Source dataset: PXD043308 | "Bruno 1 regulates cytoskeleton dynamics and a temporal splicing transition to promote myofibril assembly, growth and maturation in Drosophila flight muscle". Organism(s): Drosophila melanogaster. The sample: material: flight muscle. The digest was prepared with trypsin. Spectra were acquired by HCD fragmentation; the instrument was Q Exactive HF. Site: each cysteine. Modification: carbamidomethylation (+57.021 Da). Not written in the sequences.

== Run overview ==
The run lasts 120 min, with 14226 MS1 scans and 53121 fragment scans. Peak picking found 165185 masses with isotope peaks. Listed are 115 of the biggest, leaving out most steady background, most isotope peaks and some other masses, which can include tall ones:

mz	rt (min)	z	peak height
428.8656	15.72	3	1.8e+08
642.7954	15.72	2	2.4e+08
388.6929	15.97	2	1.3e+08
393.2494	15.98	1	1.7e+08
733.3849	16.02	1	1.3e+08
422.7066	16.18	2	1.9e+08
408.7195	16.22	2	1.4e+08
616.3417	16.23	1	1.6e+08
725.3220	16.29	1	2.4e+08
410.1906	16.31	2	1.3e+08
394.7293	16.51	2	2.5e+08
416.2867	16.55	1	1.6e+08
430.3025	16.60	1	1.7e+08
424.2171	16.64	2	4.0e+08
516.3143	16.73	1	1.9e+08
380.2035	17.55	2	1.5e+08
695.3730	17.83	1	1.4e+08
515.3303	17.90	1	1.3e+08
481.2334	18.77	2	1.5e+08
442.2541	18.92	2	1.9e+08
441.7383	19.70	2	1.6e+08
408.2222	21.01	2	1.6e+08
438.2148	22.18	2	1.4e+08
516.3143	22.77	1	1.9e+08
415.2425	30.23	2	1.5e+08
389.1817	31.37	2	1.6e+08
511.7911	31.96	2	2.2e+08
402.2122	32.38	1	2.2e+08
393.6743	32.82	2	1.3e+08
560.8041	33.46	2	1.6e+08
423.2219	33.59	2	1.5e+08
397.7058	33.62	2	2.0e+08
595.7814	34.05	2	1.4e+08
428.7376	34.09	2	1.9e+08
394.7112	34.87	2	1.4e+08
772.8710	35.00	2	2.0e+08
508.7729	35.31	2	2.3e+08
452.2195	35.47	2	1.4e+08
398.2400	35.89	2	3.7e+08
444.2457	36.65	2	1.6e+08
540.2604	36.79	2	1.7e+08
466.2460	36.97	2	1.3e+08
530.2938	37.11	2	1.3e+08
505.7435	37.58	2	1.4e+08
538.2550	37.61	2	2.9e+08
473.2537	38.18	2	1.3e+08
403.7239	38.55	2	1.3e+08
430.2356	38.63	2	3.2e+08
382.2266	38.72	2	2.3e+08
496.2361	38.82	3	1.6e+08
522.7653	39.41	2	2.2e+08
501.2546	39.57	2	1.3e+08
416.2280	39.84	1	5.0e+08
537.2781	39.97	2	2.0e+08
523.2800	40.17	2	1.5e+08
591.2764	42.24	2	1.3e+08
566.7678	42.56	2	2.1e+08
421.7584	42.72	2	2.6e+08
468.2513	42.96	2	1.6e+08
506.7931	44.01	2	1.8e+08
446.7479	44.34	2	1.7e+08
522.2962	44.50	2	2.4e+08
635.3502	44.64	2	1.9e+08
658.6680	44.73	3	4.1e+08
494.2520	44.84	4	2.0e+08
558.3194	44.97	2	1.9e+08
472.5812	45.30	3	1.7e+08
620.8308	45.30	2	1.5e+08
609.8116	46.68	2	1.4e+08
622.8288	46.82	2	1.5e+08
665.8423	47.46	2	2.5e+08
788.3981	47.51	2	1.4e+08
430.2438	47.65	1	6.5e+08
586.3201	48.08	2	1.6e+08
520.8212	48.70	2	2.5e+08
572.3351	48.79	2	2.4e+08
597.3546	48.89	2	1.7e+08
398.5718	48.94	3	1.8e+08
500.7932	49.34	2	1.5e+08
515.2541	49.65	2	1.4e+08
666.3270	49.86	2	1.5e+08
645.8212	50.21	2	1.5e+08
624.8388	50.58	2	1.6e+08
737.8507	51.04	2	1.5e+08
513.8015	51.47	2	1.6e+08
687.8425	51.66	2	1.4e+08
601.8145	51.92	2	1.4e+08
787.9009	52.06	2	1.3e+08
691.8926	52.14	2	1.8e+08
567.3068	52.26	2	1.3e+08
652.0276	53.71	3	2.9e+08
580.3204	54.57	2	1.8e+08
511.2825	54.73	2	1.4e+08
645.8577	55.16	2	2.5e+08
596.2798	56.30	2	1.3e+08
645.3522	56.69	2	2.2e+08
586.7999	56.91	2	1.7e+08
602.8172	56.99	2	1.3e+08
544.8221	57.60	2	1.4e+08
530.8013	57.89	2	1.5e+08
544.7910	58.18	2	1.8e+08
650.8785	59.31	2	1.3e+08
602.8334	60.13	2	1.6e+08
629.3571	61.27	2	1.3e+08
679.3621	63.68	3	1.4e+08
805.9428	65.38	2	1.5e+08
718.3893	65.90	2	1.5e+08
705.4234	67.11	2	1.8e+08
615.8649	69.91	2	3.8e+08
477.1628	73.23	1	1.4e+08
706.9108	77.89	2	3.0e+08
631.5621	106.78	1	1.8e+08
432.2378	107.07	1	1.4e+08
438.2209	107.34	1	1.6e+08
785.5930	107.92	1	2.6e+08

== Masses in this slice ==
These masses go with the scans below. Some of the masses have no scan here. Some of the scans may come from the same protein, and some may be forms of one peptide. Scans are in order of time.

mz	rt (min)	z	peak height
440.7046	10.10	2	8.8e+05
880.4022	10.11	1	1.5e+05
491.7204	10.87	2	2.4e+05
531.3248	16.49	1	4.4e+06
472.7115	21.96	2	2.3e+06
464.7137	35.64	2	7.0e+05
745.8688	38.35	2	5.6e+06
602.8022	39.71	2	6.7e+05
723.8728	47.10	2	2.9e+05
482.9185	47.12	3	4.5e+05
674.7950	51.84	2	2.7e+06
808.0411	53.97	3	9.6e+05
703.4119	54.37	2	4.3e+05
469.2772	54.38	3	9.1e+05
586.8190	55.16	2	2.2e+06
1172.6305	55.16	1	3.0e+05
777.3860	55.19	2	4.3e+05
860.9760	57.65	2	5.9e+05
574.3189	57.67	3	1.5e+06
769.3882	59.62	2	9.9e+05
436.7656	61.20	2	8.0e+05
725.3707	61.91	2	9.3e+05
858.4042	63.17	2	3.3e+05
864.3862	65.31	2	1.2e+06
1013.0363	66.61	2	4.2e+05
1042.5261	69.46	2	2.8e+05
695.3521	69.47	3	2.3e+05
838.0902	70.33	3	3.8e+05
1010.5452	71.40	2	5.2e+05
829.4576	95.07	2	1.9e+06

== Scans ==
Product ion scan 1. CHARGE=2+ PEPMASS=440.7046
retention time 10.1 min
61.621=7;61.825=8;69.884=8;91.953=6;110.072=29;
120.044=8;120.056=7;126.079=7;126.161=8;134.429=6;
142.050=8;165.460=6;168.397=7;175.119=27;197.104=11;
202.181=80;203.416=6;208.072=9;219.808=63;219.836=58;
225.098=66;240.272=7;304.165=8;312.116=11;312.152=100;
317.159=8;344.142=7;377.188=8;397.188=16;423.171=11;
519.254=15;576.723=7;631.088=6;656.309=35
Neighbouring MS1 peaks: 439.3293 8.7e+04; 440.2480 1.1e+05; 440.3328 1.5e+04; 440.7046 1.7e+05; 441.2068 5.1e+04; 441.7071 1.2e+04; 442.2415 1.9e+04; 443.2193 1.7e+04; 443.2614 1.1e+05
Ranking:
- SHHQTDR - confident
Peaks accounted for: 225.10 -> b2; 656.31 -> y5; 110.07 -> imm. H; 175.12 -> y1; 397.19 -> y6(2+); 519.25 -> y4; 197.10 -> a2

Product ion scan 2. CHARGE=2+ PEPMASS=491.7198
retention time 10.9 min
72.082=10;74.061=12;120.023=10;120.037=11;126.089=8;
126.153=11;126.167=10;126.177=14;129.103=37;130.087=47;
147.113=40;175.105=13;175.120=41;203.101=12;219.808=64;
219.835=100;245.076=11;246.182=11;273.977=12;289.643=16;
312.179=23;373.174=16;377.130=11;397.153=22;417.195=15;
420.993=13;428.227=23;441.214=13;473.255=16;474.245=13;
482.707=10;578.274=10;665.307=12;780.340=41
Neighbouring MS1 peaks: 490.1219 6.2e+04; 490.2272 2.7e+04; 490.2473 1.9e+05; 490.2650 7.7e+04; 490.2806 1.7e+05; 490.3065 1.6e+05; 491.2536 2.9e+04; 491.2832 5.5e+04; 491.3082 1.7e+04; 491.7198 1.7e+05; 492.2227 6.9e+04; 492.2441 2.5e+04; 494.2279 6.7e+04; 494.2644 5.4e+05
Ranking:
- TTDSHEHR - confident
Peaks accounted for: 780.34 -> y6; 175.12 -> y1; 312.18 -> y2; 289.64 -> y4(2+); 175.11 -> a2; 441.21 -> y3; 665.31 -> y5; 74.06 -> a1; 203.10 -> b2; 578.27 -> y4; 482.71 -> prec-H2O(2+)

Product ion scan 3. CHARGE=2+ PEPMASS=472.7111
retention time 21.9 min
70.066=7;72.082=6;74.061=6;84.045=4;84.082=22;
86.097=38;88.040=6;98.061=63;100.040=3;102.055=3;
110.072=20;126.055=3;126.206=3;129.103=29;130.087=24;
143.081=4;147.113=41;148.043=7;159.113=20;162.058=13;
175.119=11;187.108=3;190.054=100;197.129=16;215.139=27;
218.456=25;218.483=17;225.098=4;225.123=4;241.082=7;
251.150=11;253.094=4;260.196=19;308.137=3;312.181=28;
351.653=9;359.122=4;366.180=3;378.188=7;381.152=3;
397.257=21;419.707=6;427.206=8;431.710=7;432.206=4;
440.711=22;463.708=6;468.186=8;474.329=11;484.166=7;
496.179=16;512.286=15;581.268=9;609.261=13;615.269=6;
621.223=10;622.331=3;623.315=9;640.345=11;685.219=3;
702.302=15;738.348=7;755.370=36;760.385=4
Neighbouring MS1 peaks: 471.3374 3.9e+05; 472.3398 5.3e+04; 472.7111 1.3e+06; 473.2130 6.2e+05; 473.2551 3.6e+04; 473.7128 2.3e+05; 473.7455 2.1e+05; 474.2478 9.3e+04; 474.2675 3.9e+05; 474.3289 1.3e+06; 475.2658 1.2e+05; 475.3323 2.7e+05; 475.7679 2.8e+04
Ranking:
- [Acetyl]-M[Oxidation]DQDHLK - confident
Peaks accounted for: 190.05 -> b1; 147.11 -> y1; 86.10 -> imm. L/I; 755.37 -> y6; 129.10 -> y1-H2O; 130.09 -> y1-NH3; 84.08 -> imm. K-NH3; 440.71 -> prec-CH4SO(2+); 397.26 -> y3; 110.07 -> imm. H; 260.20 -> y2; 496.18 -> internal-DQDH; 512.29 -> y4; 162.06 -> a1; 640.35 -> y5; 251.15 -> internal-HL; 623.32 -> y5-NH3; 241.08 -> b2-CH4SO; 378.19 -> y6(2+); 738.35 -> y6-NH3; 484.17 -> b4-CH4SO; 463.71 -> prec-H2O(2+); 88.04 -> imm. D; 84.05 -> imm. Q-NH3; 253.09 -> internal-DH; 225.10 -> internal-DH-CO; 359.12 -> internal-DQD; 622.33 -> y5-H2O; 685.22 -> b5; 381.15 -> internal-QDH; 366.18 -> internal-DHL

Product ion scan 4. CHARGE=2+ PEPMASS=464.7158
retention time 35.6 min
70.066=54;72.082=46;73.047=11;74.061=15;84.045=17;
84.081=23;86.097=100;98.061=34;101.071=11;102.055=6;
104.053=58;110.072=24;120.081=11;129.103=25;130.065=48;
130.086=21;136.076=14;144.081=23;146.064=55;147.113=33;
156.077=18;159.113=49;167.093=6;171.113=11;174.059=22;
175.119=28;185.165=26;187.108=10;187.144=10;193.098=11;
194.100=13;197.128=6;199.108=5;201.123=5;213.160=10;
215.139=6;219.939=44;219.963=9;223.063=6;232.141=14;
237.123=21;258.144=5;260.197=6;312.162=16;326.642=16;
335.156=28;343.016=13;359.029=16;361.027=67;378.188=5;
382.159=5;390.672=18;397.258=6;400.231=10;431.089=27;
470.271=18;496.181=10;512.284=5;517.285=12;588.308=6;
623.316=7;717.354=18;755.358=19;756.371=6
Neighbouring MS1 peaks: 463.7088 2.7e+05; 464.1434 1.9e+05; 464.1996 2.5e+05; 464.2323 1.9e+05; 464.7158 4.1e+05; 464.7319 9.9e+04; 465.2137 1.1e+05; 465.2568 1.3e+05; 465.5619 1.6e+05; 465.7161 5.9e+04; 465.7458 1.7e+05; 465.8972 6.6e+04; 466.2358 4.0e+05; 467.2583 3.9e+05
Against scan 3, this peptide measures about 15.99 Da lighter. The peaks in common include that scan's y1, y2, y3, y4 and y6(2+). Shifted by that mass: scan 3's b1 to 174.06.
Ranking:
- [Acetyl]-MDQDHLK - confident
Peaks accounted for: 86.10 -> imm. L/I; 104.05 -> imm. M; 146.06 -> a1; 147.11 -> y1; 129.10 -> y1-H2O; 110.07 -> imm. H; 84.08 -> imm. K-NH3; 174.06 -> b1; 130.09 -> y1-NH3; 84.05 -> imm. Q-NH3; 312.16 -> y5-NH3(2+); 101.07 -> imm. Q; 496.18 -> internal-DQDH; 623.32 -> y5-NH3; 260.20 -> y2; 397.26 -> y3; 378.19 -> y6(2+); 512.28 -> y4

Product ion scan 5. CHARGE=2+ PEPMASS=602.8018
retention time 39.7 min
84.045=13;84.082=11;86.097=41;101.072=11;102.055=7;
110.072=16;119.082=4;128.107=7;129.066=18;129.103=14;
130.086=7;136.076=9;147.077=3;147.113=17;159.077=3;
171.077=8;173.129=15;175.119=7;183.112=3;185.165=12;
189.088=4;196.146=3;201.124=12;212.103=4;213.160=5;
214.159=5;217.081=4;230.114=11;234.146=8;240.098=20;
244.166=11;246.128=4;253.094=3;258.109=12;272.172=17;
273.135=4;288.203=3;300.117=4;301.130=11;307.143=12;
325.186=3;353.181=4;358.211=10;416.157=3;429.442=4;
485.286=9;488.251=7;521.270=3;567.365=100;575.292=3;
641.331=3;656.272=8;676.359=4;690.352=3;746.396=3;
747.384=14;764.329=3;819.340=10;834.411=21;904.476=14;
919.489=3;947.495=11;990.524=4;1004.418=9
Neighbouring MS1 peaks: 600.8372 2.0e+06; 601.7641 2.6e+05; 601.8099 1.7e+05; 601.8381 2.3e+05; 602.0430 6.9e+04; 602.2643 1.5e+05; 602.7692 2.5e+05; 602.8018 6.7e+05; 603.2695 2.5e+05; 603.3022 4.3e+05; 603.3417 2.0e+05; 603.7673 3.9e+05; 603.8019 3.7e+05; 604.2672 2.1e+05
Ranking:
- EQLSGGQFNPK - confident
Peaks accounted for: 86.10 -> imm. L/I; 834.41 -> y8; 240.10 -> b2-H2O; 147.11 -> y1; 129.10 -> y1-H2O; 747.38 -> y7; 84.05 -> imm. E-H2O; 258.11 -> b2; 947.50 -> y9; 244.17 -> y2; 84.08 -> imm. K-NH3; 230.11 -> a2; 101.07 -> imm. Q; 358.21 -> y3; 488.25 -> y4-NH3; 130.09 -> y1-NH3; 102.06 -> a1; 353.18 -> b3-H2O; 690.35 -> y6

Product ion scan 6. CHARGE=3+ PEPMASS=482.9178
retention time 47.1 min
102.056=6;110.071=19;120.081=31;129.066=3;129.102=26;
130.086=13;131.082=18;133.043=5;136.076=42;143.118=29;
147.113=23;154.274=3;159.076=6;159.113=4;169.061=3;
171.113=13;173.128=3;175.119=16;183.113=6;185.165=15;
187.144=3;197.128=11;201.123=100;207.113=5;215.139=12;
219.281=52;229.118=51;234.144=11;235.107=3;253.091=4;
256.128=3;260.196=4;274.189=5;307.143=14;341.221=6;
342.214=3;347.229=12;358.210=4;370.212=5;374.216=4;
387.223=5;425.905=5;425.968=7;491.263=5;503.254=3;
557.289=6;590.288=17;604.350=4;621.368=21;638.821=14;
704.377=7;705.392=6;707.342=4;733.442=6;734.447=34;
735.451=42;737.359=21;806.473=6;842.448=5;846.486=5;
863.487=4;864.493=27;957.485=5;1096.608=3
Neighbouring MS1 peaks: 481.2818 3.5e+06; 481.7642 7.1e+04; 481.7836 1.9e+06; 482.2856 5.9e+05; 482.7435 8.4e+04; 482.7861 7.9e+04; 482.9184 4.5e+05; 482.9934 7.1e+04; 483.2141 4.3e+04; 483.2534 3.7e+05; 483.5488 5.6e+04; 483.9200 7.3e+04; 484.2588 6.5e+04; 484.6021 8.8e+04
Ranking:
- VAYGVDHTIALCK - confident
Peaks accounted for: 136.08 -> imm. Y; 143.12 -> a2; 129.10 -> y1-H2O; 147.11 -> y1; 110.07 -> imm. H; 638.82 -> y11(2+); 307.14 -> y2; 130.09 -> y1-NH3; 171.11 -> b2; 705.39 -> y6; 557.29 -> y10(2+); 491.26 -> y4; 842.45 -> y7; 957.49 -> y8; 133.04 -> imm. C(cam); 604.35 -> y5

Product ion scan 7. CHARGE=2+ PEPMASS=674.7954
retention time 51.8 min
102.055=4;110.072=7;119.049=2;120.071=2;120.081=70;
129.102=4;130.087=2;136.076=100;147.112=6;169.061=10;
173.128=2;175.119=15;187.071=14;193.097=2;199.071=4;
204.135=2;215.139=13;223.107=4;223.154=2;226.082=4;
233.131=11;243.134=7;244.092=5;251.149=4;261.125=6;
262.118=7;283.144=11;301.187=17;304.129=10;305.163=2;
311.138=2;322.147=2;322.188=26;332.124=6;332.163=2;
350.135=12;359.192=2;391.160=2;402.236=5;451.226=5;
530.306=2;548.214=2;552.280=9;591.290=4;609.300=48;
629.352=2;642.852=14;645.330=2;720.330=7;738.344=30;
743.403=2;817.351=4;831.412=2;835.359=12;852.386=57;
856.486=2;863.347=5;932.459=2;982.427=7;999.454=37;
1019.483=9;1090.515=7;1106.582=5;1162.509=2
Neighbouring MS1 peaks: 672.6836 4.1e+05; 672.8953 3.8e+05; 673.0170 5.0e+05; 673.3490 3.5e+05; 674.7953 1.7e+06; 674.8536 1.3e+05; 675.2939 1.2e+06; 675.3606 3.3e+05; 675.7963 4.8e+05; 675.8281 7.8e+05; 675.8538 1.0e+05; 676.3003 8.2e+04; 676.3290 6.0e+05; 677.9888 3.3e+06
Ranking:
- EGYFNEGTEFR - confident
Peaks accounted for: 136.08 -> imm. Y; 120.08 -> imm. F; 852.39 -> y7; 609.30 -> y5; 999.45 -> y8; 738.34 -> y6; 322.19 -> y2; 175.12 -> y1; 187.07 -> b2; 350.14 -> b3; 835.36 -> y7-NH3; 283.14 -> internal-YF-CO; 169.06 -> b2-H2O; 552.28 -> y4; 262.12 -> internal-FN; 982.43 -> y8-NH3; 720.33 -> y6-H2O; 332.12 -> b3-H2O; 451.23 -> y3; 244.09 -> internal-NE; 226.08 -> internal-NE-H2O; 102.06 -> a1; 591.29 -> y5-H2O; 391.16 -> internal-FNE; 305.16 -> y2-NH3; 1162.51 -> y9; 311.14 -> internal-YF

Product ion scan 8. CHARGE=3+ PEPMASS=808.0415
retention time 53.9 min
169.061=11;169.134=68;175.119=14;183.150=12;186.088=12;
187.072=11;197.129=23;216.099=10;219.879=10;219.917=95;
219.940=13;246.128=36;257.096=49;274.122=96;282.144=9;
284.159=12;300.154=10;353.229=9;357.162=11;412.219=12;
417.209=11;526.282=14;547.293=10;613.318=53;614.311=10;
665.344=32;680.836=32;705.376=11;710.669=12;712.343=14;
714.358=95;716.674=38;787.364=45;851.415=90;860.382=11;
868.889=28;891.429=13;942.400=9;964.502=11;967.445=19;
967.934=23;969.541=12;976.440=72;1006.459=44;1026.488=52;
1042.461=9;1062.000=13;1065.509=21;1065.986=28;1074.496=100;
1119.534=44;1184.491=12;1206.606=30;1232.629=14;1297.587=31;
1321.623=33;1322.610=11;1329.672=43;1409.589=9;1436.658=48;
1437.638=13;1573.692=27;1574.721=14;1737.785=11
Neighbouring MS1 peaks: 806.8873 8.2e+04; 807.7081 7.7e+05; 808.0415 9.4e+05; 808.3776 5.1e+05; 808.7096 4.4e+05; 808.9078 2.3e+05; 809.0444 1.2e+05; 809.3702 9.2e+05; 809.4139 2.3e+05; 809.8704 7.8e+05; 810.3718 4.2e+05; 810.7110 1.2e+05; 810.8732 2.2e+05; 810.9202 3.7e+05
Ranking:
- LCPVSQYHDDQNLHTSFFGR picked at isotope +1 - confident
Peaks accounted for: 1074.50 -> y18(2+); 274.12 -> b2; 714.36 -> y6; 851.42 -> y7; 976.44 -> y16(2+); 169.13 -> internal-PV-CO; 613.32 -> y5; 1436.66 -> y12; 787.36 -> y13(2+); 716.67 -> y18(3+); 246.13 -> a2; 1321.62 -> y11; 1206.61 -> y10; 1065.99 -> y18-NH3(2+); 868.89 -> y14(2+); 1573.69 -> y13; 197.13 -> internal-PV; 967.93 -> y16-NH3(2+); 1065.51 -> y18-H2O(2+); 967.45 -> b8-H2O; 712.34 -> internal-PVSQYH; 526.28 -> y4; 175.12 -> y1; 284.16 -> internal-PVS; 412.22 -> internal-PVSQ; 357.16 -> internal-CPV; 860.38 -> y14-NH3(2+); 964.50 -> y8; 417.21 -> y7-H2O(2+); 216.10 -> internal-SQ

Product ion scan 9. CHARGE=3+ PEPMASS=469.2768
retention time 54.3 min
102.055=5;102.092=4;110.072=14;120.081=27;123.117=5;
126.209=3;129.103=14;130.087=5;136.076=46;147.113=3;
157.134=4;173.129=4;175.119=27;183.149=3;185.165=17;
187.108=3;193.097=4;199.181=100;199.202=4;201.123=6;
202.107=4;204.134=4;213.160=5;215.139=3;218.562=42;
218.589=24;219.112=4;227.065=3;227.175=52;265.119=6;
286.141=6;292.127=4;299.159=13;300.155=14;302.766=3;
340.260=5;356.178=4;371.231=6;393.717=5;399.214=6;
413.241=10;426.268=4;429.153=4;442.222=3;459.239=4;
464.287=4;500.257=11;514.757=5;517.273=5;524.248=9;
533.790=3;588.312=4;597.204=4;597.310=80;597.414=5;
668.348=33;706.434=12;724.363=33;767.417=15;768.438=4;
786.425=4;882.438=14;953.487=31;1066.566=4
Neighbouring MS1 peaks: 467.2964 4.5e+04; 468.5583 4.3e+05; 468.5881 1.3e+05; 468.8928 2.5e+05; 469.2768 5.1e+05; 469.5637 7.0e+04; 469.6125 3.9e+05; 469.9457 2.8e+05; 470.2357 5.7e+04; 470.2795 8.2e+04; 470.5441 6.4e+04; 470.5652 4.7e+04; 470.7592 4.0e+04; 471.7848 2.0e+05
Ranking:
- LIILADVAPTSHR - confident
Peaks accounted for: 199.18 -> a2; 597.31 -> y5; 227.18 -> b2; 668.35 -> y6; 953.49 -> y9; 175.12 -> y1; 767.42 -> y7; 882.44 -> y8; 300.16 -> internal-LAD; 110.07 -> imm. H; 299.16 -> y5(2+); 500.26 -> y4; 413.24 -> internal-ILAD; 399.21 -> y3; 286.14 -> internal-ADV; 340.26 -> b3; 1066.57 -> y10; 533.79 -> y10(2+)

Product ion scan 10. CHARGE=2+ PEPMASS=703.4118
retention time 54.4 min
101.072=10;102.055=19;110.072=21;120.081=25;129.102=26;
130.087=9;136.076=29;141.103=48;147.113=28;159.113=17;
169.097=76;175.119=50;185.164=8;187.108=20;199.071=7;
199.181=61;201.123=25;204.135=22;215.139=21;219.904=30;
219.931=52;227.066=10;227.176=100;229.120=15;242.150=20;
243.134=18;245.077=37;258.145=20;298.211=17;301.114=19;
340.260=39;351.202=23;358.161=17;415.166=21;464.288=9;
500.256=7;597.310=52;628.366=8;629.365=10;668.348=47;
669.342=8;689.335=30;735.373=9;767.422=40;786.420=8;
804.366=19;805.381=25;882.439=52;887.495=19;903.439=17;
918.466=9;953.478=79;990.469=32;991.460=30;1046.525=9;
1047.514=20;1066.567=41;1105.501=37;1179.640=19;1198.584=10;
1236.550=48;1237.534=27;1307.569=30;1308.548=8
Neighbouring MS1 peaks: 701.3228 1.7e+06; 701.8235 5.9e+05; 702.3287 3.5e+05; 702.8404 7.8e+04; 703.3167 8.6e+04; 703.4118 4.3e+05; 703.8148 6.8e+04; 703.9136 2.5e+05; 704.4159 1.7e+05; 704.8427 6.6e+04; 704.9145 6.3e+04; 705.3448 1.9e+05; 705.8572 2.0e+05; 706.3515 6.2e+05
The same neutral mass as scan 9, at another charge and at about the same time. Recurring here: that scan's y1, y4, y5, y6, y7, y8, y9 and y10.
Ranking:
- LIILADVAPTSHR - confident
Peaks accounted for: 227.18 -> b2; 953.48 -> y9; 199.18 -> a2; 882.44 -> y8; 597.31 -> y5; 175.12 -> y1; 668.35 -> y6; 1066.57 -> y10; 767.42 -> y7; 340.26 -> b3; 110.07 -> imm. H; 1179.64 -> y11; 298.21 -> internal-ILA; 500.26 -> y4

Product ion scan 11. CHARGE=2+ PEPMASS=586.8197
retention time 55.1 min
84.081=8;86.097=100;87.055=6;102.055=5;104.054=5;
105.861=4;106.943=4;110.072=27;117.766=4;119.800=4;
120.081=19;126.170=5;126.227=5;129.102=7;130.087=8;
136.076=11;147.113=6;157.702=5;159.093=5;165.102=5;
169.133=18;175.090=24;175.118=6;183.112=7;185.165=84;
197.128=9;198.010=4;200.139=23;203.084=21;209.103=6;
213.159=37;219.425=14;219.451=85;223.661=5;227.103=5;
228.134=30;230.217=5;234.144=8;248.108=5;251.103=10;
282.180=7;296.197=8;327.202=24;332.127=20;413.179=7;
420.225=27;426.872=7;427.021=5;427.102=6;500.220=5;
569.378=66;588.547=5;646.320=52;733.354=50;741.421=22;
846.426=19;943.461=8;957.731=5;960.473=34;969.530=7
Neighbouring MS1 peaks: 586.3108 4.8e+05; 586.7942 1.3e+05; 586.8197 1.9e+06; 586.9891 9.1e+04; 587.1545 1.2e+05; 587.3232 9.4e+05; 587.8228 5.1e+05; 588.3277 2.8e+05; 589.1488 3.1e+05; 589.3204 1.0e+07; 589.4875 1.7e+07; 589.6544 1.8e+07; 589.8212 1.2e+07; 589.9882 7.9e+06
Ranking:
- VLNLSPEWSK - confident
Peaks accounted for: 86.10 -> imm. L/I; 185.17 -> a2; 646.32 -> y5; 733.35 -> y6; 213.16 -> b2; 960.47 -> y8; 228.13 -> internal-LN; 420.23 -> y3; 327.20 -> b3; 200.14 -> internal-LN-CO; 846.43 -> y7; 234.14 -> y2; 84.08 -> imm. K-NH3; 943.46 -> y8-NH3; 130.09 -> y1-NH3; 129.10 -> y1-H2O; 413.18 -> internal-PEW; 147.11 -> y1; 87.06 -> imm. N; 227.10 -> internal-PE; 102.06 -> imm. E; 159.09 -> imm. W

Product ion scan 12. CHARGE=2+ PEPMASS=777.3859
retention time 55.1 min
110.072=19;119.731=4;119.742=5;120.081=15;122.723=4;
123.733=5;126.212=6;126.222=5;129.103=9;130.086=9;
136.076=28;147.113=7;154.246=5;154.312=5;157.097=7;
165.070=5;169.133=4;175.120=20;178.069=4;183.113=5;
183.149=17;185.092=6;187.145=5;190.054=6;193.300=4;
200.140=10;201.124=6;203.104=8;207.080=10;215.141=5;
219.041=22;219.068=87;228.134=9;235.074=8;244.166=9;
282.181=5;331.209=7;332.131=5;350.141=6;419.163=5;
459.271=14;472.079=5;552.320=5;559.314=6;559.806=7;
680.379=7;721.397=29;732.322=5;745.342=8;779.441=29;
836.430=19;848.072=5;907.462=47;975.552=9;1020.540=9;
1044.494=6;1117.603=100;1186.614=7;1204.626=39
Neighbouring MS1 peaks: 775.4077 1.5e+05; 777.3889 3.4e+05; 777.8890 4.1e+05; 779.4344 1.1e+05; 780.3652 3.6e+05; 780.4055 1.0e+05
Ranking:
- TTM[Oxidation]SPIADYVQGVR - confident
Peaks accounted for: 1117.60 -> y10; 907.46 -> y8; 1204.63 -> y11; 721.40 -> y6; 136.08 -> imm. Y; 175.12 -> y1; 836.43 -> y7; 459.27 -> y4; 200.14 -> internal-VQ-CO; 207.08 -> internal-M[Oxidation]S-CO; 228.13 -> internal-VQ; 129.10 -> internal-GV-CO; 1020.54 -> y9; 235.07 -> internal-M[Oxidation]S; 203.10 -> b2; 331.21 -> y3; 1186.61 -> y11-H2O; 157.10 -> internal-GV; 185.09 -> b2-H2O; 350.14 -> b3; 559.31 -> y10(2+); 282.18 -> internal-PIA; 332.13 -> b3-H2O; 419.16 -> b4-H2O

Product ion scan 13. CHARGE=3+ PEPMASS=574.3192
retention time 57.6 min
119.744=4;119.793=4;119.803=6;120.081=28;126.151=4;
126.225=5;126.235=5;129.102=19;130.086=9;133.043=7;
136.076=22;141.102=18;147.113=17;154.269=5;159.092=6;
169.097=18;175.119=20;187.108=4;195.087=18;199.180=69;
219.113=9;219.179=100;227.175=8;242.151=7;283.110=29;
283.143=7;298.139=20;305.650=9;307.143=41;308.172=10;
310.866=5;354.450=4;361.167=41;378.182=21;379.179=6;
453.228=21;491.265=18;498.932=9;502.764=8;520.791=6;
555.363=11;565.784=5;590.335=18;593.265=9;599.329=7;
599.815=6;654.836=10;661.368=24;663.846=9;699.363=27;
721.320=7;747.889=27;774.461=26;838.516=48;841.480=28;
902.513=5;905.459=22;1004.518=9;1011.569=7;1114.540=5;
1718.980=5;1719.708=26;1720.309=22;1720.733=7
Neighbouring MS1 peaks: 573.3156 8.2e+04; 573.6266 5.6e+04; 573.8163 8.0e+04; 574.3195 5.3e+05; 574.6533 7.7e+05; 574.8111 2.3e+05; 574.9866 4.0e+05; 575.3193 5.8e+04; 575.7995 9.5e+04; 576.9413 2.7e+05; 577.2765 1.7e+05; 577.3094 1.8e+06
Ranking:
- LLPAEASHQLAVLACK - confident
Peaks accounted for: 199.18 -> a2; 307.14 -> y2; 699.36 -> y13(2+); 747.89 -> y14(2+); 774.46 -> y7; 661.37 -> y6; 378.18 -> y3; 298.14 -> internal-PAE; 129.10 -> y1-H2O; 590.34 -> y5; 491.27 -> y4; 147.11 -> y1; 654.84 -> y12-H2O(2+); 498.93 -> y14(3+); 663.85 -> y12(2+); 130.09 -> y1-NH3; 593.27 -> internal-PAEASH; 227.18 -> b2; 133.04 -> imm. C(cam); 599.33 -> y11(2+); 902.51 -> y8

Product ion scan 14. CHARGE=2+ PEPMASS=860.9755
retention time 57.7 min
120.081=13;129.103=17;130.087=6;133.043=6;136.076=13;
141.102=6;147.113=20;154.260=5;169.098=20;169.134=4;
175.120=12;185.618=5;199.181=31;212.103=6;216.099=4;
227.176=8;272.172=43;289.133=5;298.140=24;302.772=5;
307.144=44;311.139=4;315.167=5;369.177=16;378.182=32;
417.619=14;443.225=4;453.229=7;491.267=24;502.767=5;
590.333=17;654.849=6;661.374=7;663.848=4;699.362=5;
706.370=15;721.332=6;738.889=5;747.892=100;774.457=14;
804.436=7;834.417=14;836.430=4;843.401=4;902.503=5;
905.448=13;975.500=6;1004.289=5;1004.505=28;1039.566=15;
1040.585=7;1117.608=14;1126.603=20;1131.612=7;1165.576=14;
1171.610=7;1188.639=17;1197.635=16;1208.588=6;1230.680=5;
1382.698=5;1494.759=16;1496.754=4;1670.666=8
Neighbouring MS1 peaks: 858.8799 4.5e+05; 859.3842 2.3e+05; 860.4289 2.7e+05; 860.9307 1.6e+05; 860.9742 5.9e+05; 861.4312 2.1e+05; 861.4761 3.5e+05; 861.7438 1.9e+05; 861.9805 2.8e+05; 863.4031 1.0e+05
Same neutral mass as scan 13, at another charge and at about the same time. The peaks in common include scan 13's y4, y5, y6, y7, y8, y12(2+), y13(2+) and y14(2+).
Ranking:
- LLPAEASHQLAVLACK - confident
Peaks accounted for: 747.89 -> y14(2+); 307.14 -> y2; 378.18 -> y3; 199.18 -> a2; 491.27 -> y4; 298.14 -> internal-PAE; 1126.60 -> y10; 147.11 -> y1; 169.10 -> internal-PA; 590.33 -> y5; 129.10 -> y1-H2O; 369.18 -> internal-PAEA; 1197.64 -> y11; 1494.76 -> y14; 1039.57 -> y9; 774.46 -> y7; 227.18 -> b2; 1131.61 -> b11; 661.37 -> y6; 804.44 -> y15(2+); 130.09 -> y1-NH3; 141.10 -> internal-PA-CO; 133.04 -> imm. C(cam); 654.85 -> y12-H2O(2+); 902.50 -> y8; 289.13 -> y2-H2O; 699.36 -> y13(2+); 1230.68 -> b12; 738.89 -> y14-H2O(2+); 663.85 -> y12(2+)

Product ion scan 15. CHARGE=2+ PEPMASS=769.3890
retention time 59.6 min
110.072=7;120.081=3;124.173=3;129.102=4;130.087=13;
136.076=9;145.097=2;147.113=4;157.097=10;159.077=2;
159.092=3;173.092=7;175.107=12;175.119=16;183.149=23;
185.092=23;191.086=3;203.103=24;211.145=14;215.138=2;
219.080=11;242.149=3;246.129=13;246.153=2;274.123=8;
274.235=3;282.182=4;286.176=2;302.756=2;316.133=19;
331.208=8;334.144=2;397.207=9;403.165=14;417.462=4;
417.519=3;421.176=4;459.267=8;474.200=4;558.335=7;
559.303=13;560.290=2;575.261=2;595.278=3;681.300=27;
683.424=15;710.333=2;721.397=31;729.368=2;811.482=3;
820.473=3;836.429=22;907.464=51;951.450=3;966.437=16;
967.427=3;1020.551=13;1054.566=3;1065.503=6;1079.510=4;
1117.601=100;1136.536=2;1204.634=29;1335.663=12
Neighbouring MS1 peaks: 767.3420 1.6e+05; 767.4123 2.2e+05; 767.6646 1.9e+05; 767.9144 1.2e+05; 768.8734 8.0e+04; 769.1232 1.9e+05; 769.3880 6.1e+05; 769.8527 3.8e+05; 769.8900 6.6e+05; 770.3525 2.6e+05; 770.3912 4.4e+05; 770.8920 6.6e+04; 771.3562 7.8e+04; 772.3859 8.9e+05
Compared with scan 12, this peptide measures about 15.99 Da lighter. Shared peaks include scan 12's y4, y6, y7, y8, y9, y10, y10(2+) and y11. Moved by the same mass: that scan's b3 to 334.14.
Ranking:
- TTMSPIADYVQGVR - confident
Peaks accounted for: 1117.60 -> y10; 907.46 -> y8; 721.40 -> y6; 1204.63 -> y11; 203.10 -> b2; 183.15 -> internal-PI-CO; 185.09 -> b2-H2O; 836.43 -> y7; 316.13 -> b3-H2O; 175.12 -> y1; 211.15 -> internal-PI; 403.17 -> b4-H2O; 1020.55 -> y9; 559.30 -> y10(2+); 1335.66 -> y12; 175.11 -> a2; 219.08 -> internal-MS; 157.10 -> internal-GV; 136.08 -> imm. Y; 397.21 -> internal-PIAD; 459.27 -> y4; 331.21 -> y3; 558.34 -> y5; 282.18 -> internal-PIA; 421.18 -> b4; 129.10 -> internal-GV-CO; 1079.51 -> b10; 191.09 -> internal-MS-CO; 334.14 -> b3
Looks chimeric with: CLEAVGLDPDMYR/2 at m/z 769.85, with 274.12 -> b2; 474.20 -> b4; 681.30 -> y5; 966.44 -> y8; 1065.50 -> y9; 1136.54 -> y10

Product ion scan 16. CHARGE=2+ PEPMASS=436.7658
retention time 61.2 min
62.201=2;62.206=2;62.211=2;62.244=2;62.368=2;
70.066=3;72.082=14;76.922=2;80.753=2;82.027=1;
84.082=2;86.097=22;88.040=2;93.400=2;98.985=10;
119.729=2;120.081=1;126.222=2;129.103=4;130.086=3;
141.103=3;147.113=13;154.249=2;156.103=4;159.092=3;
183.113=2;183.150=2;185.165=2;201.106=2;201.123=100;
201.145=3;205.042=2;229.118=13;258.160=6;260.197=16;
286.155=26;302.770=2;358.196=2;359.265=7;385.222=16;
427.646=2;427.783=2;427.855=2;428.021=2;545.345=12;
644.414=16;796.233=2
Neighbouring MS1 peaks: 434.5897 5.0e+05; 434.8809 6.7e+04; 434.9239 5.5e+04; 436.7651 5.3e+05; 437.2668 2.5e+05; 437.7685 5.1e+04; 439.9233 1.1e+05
Ranking:
- DIVWVIK - fairly confident
Peaks accounted for: 201.12 -> a2; 286.16 -> internal-VW; 86.10 -> imm. L/I; 385.22 -> internal-VWV; 644.41 -> y5; 260.20 -> y2; 72.08 -> imm. V; 147.11 -> y1; 229.12 -> b2; 545.35 -> y4; 359.27 -> y3; 258.16 -> internal-VW-CO; 129.10 -> y1-H2O; 130.09 -> y1-NH3; 159.09 -> imm. W; 84.08 -> imm. K-NH3; 88.04 -> a1

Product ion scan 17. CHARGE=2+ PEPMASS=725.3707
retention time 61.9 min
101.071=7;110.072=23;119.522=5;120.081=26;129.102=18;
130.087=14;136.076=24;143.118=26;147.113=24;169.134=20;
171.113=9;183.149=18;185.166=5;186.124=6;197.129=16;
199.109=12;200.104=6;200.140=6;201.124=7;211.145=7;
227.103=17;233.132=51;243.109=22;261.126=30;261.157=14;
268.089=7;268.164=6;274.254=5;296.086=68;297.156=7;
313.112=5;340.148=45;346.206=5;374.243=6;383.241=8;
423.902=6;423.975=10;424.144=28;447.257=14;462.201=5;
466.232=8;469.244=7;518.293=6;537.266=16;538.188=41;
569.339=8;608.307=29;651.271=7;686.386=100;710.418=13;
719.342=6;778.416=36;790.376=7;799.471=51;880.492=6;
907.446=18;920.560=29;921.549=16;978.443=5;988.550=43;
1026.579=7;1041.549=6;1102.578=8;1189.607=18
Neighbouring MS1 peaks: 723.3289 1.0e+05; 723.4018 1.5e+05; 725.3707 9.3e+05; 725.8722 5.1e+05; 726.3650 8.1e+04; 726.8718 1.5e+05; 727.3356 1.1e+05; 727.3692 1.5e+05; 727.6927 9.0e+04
Ranking:
- M[Oxidation]LSNPIGIAAGFDK - fairly confident
Peaks accounted for: 233.13 -> a2; 988.55 -> y10; 778.42 -> y8; 261.13 -> b2; 608.31 -> y6; 120.08 -> imm. F; 147.11 -> y1; 1189.61 -> y12; 129.10 -> y1-H2O; 197.13 -> b2-CH4SO; 537.27 -> y5; 130.09 -> y1-NH3; 1102.58 -> y11; 466.23 -> y4; 1041.55 -> b11; 268.16 -> internal-PIG; 200.10 -> internal-AAG; 462.20 -> b4

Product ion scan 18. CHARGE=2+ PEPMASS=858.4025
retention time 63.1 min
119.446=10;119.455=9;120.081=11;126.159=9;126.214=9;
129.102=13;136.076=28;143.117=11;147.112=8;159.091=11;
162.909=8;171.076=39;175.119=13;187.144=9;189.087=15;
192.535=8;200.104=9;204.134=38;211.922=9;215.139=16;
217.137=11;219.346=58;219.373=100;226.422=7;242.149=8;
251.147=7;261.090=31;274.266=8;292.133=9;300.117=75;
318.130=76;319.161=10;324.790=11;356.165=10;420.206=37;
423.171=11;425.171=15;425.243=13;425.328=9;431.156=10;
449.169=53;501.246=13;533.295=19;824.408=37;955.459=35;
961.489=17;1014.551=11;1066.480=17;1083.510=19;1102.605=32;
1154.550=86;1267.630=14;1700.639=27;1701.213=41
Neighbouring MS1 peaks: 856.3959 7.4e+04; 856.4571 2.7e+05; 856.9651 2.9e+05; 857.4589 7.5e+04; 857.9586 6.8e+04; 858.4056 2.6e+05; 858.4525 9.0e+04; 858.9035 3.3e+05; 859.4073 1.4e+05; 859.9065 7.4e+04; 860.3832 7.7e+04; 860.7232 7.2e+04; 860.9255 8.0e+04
Ranking:
- STEMIAQMYQLTDGK - confident
Peaks accounted for: 1154.55 -> y10; 318.13 -> b3; 300.12 -> b3-H2O; 449.17 -> b4; 171.08 -> b2-H2O; 204.13 -> y2; 824.41 -> y7; 420.21 -> y4; 955.46 -> y8; 261.09 -> internal-EM; 136.08 -> imm. Y; 1083.51 -> y9; 533.30 -> y5; 1066.48 -> y9-NH3; 215.14 -> internal-LT; 189.09 -> b2; 1267.63 -> y11; 129.10 -> y1-H2O; 423.17 -> internal-QMY; 431.16 -> b4-H2O; 319.16 -> y3; 200.10 -> internal-AQ; 187.14 -> internal-LT-CO; 242.15 -> internal-QL; 147.11 -> y1

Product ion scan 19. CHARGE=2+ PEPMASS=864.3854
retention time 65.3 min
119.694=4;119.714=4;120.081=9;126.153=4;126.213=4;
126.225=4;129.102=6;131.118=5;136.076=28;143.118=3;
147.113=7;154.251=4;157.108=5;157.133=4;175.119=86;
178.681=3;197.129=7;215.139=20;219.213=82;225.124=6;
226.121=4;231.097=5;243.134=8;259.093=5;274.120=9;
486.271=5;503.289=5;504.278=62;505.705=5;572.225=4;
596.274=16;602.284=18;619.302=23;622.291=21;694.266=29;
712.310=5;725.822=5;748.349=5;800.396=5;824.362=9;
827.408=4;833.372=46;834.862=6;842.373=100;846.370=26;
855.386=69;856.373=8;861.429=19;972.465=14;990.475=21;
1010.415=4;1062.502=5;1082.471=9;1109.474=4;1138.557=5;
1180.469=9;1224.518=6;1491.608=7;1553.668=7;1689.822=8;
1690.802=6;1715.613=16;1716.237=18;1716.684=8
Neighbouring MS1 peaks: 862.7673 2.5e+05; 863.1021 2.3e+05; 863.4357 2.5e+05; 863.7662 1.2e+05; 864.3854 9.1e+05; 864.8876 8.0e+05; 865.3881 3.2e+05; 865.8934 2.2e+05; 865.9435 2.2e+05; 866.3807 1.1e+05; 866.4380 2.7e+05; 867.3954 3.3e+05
Ranking: unidentified

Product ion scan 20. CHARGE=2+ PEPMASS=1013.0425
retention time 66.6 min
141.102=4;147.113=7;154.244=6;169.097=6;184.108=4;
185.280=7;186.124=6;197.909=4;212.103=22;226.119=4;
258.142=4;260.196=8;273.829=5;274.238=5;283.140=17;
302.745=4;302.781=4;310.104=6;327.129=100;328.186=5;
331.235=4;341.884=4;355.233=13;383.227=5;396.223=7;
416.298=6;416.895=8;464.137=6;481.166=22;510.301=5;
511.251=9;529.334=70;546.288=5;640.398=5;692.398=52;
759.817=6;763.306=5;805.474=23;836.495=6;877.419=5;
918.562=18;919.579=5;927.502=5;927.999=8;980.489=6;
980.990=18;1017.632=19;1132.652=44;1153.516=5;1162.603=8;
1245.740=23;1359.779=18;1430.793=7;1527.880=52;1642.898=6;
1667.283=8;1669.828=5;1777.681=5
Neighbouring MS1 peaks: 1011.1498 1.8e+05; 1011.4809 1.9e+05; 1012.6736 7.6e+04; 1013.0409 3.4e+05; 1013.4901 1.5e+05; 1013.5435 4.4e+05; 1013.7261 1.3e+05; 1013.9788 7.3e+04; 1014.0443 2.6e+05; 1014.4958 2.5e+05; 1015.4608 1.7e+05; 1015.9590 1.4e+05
Ranking:
- GNPNDPANLDVIIYPTAIK - fairly confident
Peaks accounted for: 327.13 -> internal-PND; 529.33 -> y5; 692.40 -> y6; 1527.88 -> y14; 1132.65 -> y10; 805.47 -> y7; 1245.74 -> y11; 212.10 -> internal-NP; 481.17 -> b5-NH3; 1017.63 -> y9; 918.56 -> y8; 1359.78 -> y12; 283.14 -> internal-PAN; 511.25 -> internal-PANLD; 928.00 -> y17(2+) 13C; 260.20 -> y2; 147.11 -> y1; 396.22 -> internal-PANL; 1642.90 -> y15; 169.10 -> internal-PA; 328.19 -> internal-LDV; 763.31 -> b8-NH3; 383.23 -> internal-PTAI; 927.50 -> y17(2+); 141.10 -> internal-PA-CO; 331.24 -> y3; 184.11 -> internal-NP-CO

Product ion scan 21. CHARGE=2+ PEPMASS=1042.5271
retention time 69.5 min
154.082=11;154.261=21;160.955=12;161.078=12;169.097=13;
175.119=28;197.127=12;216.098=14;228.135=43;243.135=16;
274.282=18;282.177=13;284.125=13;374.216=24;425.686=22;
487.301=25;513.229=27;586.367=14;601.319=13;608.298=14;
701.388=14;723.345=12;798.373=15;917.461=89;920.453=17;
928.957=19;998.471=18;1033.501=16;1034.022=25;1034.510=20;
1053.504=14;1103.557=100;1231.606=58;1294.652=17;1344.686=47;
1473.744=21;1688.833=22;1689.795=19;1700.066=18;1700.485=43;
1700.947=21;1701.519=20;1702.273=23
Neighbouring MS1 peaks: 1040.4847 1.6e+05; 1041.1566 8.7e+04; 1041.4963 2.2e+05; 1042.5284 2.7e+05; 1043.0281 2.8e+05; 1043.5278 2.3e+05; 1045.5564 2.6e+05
Ranking:
- LNPASQELQWSEDVLAQR - confident
Peaks accounted for: 1103.56 -> y9; 917.46 -> y8; 1231.61 -> y10; 1344.69 -> y11; 228.14 -> b2; 175.12 -> y1; 513.23 -> internal-PASQE; 487.30 -> y4; 1034.02 -> prec-NH3(2+); 374.22 -> y3; 1688.83 -> y14; 1473.74 -> y12; 928.96 -> y16(2+); 920.45 -> y16-NH3(2+); 1033.50 -> prec-H2O(2+); 243.14 -> internal-EL; 586.37 -> y5; 701.39 -> y6; 216.10 -> internal-SQ; 169.10 -> internal-PA

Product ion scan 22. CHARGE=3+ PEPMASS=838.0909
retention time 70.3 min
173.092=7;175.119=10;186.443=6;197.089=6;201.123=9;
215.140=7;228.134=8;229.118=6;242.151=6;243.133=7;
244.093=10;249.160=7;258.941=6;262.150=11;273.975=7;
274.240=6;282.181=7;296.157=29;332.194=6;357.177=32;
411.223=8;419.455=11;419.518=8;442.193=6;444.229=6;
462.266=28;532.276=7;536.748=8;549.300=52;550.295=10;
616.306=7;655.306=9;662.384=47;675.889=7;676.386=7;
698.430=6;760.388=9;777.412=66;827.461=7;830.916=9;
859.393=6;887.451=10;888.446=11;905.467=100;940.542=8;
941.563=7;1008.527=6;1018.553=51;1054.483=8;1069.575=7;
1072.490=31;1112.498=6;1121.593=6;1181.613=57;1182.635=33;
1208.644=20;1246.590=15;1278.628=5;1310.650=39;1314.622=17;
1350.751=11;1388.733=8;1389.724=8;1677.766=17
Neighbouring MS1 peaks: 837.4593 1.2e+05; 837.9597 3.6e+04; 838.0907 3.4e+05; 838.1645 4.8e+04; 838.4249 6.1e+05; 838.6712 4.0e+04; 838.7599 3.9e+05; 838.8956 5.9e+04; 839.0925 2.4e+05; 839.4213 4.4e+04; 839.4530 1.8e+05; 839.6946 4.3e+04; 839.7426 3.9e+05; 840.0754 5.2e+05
Ranking: not identified

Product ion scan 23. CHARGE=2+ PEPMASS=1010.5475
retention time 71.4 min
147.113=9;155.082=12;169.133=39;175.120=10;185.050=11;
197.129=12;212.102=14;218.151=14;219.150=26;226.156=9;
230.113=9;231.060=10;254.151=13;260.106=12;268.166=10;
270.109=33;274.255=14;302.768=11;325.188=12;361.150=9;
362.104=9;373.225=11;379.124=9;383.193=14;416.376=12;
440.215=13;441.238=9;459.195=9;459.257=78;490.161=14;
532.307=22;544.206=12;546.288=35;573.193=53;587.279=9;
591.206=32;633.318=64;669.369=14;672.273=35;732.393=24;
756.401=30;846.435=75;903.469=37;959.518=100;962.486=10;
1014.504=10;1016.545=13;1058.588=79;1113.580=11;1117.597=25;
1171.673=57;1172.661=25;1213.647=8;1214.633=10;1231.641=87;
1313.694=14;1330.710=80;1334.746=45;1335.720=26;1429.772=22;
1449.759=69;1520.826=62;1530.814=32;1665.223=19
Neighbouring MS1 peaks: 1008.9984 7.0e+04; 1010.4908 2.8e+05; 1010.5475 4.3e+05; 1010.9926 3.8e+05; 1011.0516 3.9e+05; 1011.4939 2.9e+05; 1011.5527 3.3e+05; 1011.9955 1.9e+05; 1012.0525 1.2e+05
Ranking:
- VFGPVADYLVINVSSPNTK - fairly confident
Peaks accounted for: 959.52 -> y9; 1058.59 -> y10; 459.26 -> y4; 846.44 -> y8; 1449.76 -> y13; 633.32 -> y6; 1171.67 -> y11; 1334.75 -> y12; 546.29 -> y5; 219.15 -> a2; 732.39 -> y7; 383.19 -> internal-PVAD; 254.15 -> internal-GPV; 325.19 -> internal-GPVA; 268.17 -> internal-PVA; 147.11 -> y1
Looks chimeric with: DDMQTVVNTIFSHSQVAK/2 at m/z 1010.49, with 218.15 -> y2; 231.06 -> b2; 362.10 -> b3; 490.16 -> b4; 532.31 -> y5; 591.21 -> b5; 669.37 -> y6; 756.40 -> y7; 903.47 -> y8; 1117.60 -> y10; 1231.64 -> y11; 1330.71 -> y12

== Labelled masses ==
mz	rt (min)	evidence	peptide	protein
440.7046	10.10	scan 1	SHHQTDR	Fas3
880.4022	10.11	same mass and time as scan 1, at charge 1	SHHQTDR	Fas3
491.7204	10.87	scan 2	TTDSHEHR	RH09889p (A9UND2)
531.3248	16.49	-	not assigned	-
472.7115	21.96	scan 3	[Acetyl]-M[Oxidation]DQDHLK	Dhod
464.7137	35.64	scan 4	[Acetyl]-MDQDHLK	Dhod
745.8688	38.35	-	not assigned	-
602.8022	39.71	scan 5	EQLSGGQFNPK	LeuRS-m
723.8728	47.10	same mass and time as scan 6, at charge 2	VAYGVDHTIALCK	RH09889p (A9UND2)
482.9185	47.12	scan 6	VAYGVDHTIALCK	RH09889p (A9UND2)
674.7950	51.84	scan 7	EGYFNEGTEFR	Fas3
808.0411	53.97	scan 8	LCPVSQYHDDQNLHTSFFGR picked at isotope +1	Dhod
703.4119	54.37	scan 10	LIILADVAPTSHR	LeuRS-m
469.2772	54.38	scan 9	LIILADVAPTSHR	LeuRS-m
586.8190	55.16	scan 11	VLNLSPEWSK	Fas3
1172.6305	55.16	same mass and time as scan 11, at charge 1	VLNLSPEWSK	Fas3
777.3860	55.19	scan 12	TTM[Oxidation]SPIADYVQGVR	Dhod
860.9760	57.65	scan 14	LLPAEASHQLAVLACK	Dhod
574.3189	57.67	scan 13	LLPAEASHQLAVLACK	Dhod
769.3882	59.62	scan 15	TTMSPIADYVQGVR	Dhod
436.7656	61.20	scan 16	DIVWVIK	Dhod
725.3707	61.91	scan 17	M[Oxidation]LSNPIGIAAGFDK	Dhod
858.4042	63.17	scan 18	STEMIAQMYQLTDGK	Dhod
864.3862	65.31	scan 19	not assigned	-
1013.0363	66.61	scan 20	GNPNDPANLDVIIYPTAIK	RH09889p (A9UND2)
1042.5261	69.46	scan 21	LNPASQELQWSEDVLAQR	LeuRS-m
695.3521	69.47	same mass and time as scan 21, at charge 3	LNPASQELQWSEDVLAQR	LeuRS-m
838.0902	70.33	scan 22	not assigned	-
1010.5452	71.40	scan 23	VFGPVADYLVINVSSPNTK	Dhod
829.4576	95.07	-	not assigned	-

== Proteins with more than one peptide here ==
- Scans 1, 7 and 11: 3 peptides of Fasciclin-3 (Fas3, P15278). These scans cover residues 60-69, 137-147 and 213-219 of its 508 residues.
- Scans 2, 6 and 20: 3 peptides of RH09889p (CG3862, A9UND2). These scans cover residues 46-53, 135-153 and 447-459 of its 462 residues.
- Scans 3, 4, 8, 12, 13, 14, 15, 16, 17, 18 and 23: 8 peptides of Dihydroorotate dehydrogenase (quinone), mitochondrial (Dhod, P32748). These scans cover residues 1-7, 56-71, 74-107, 190-222, 270-276 and 318-332 of its 405 residues.
- Scans 5, 9, 10 and 21: 3 peptides of leucine--tRNA ligase (LeuRS-m, Q9VZ82). These scans cover residues 48-58, 610-622 and 754-771 of its 869 residues.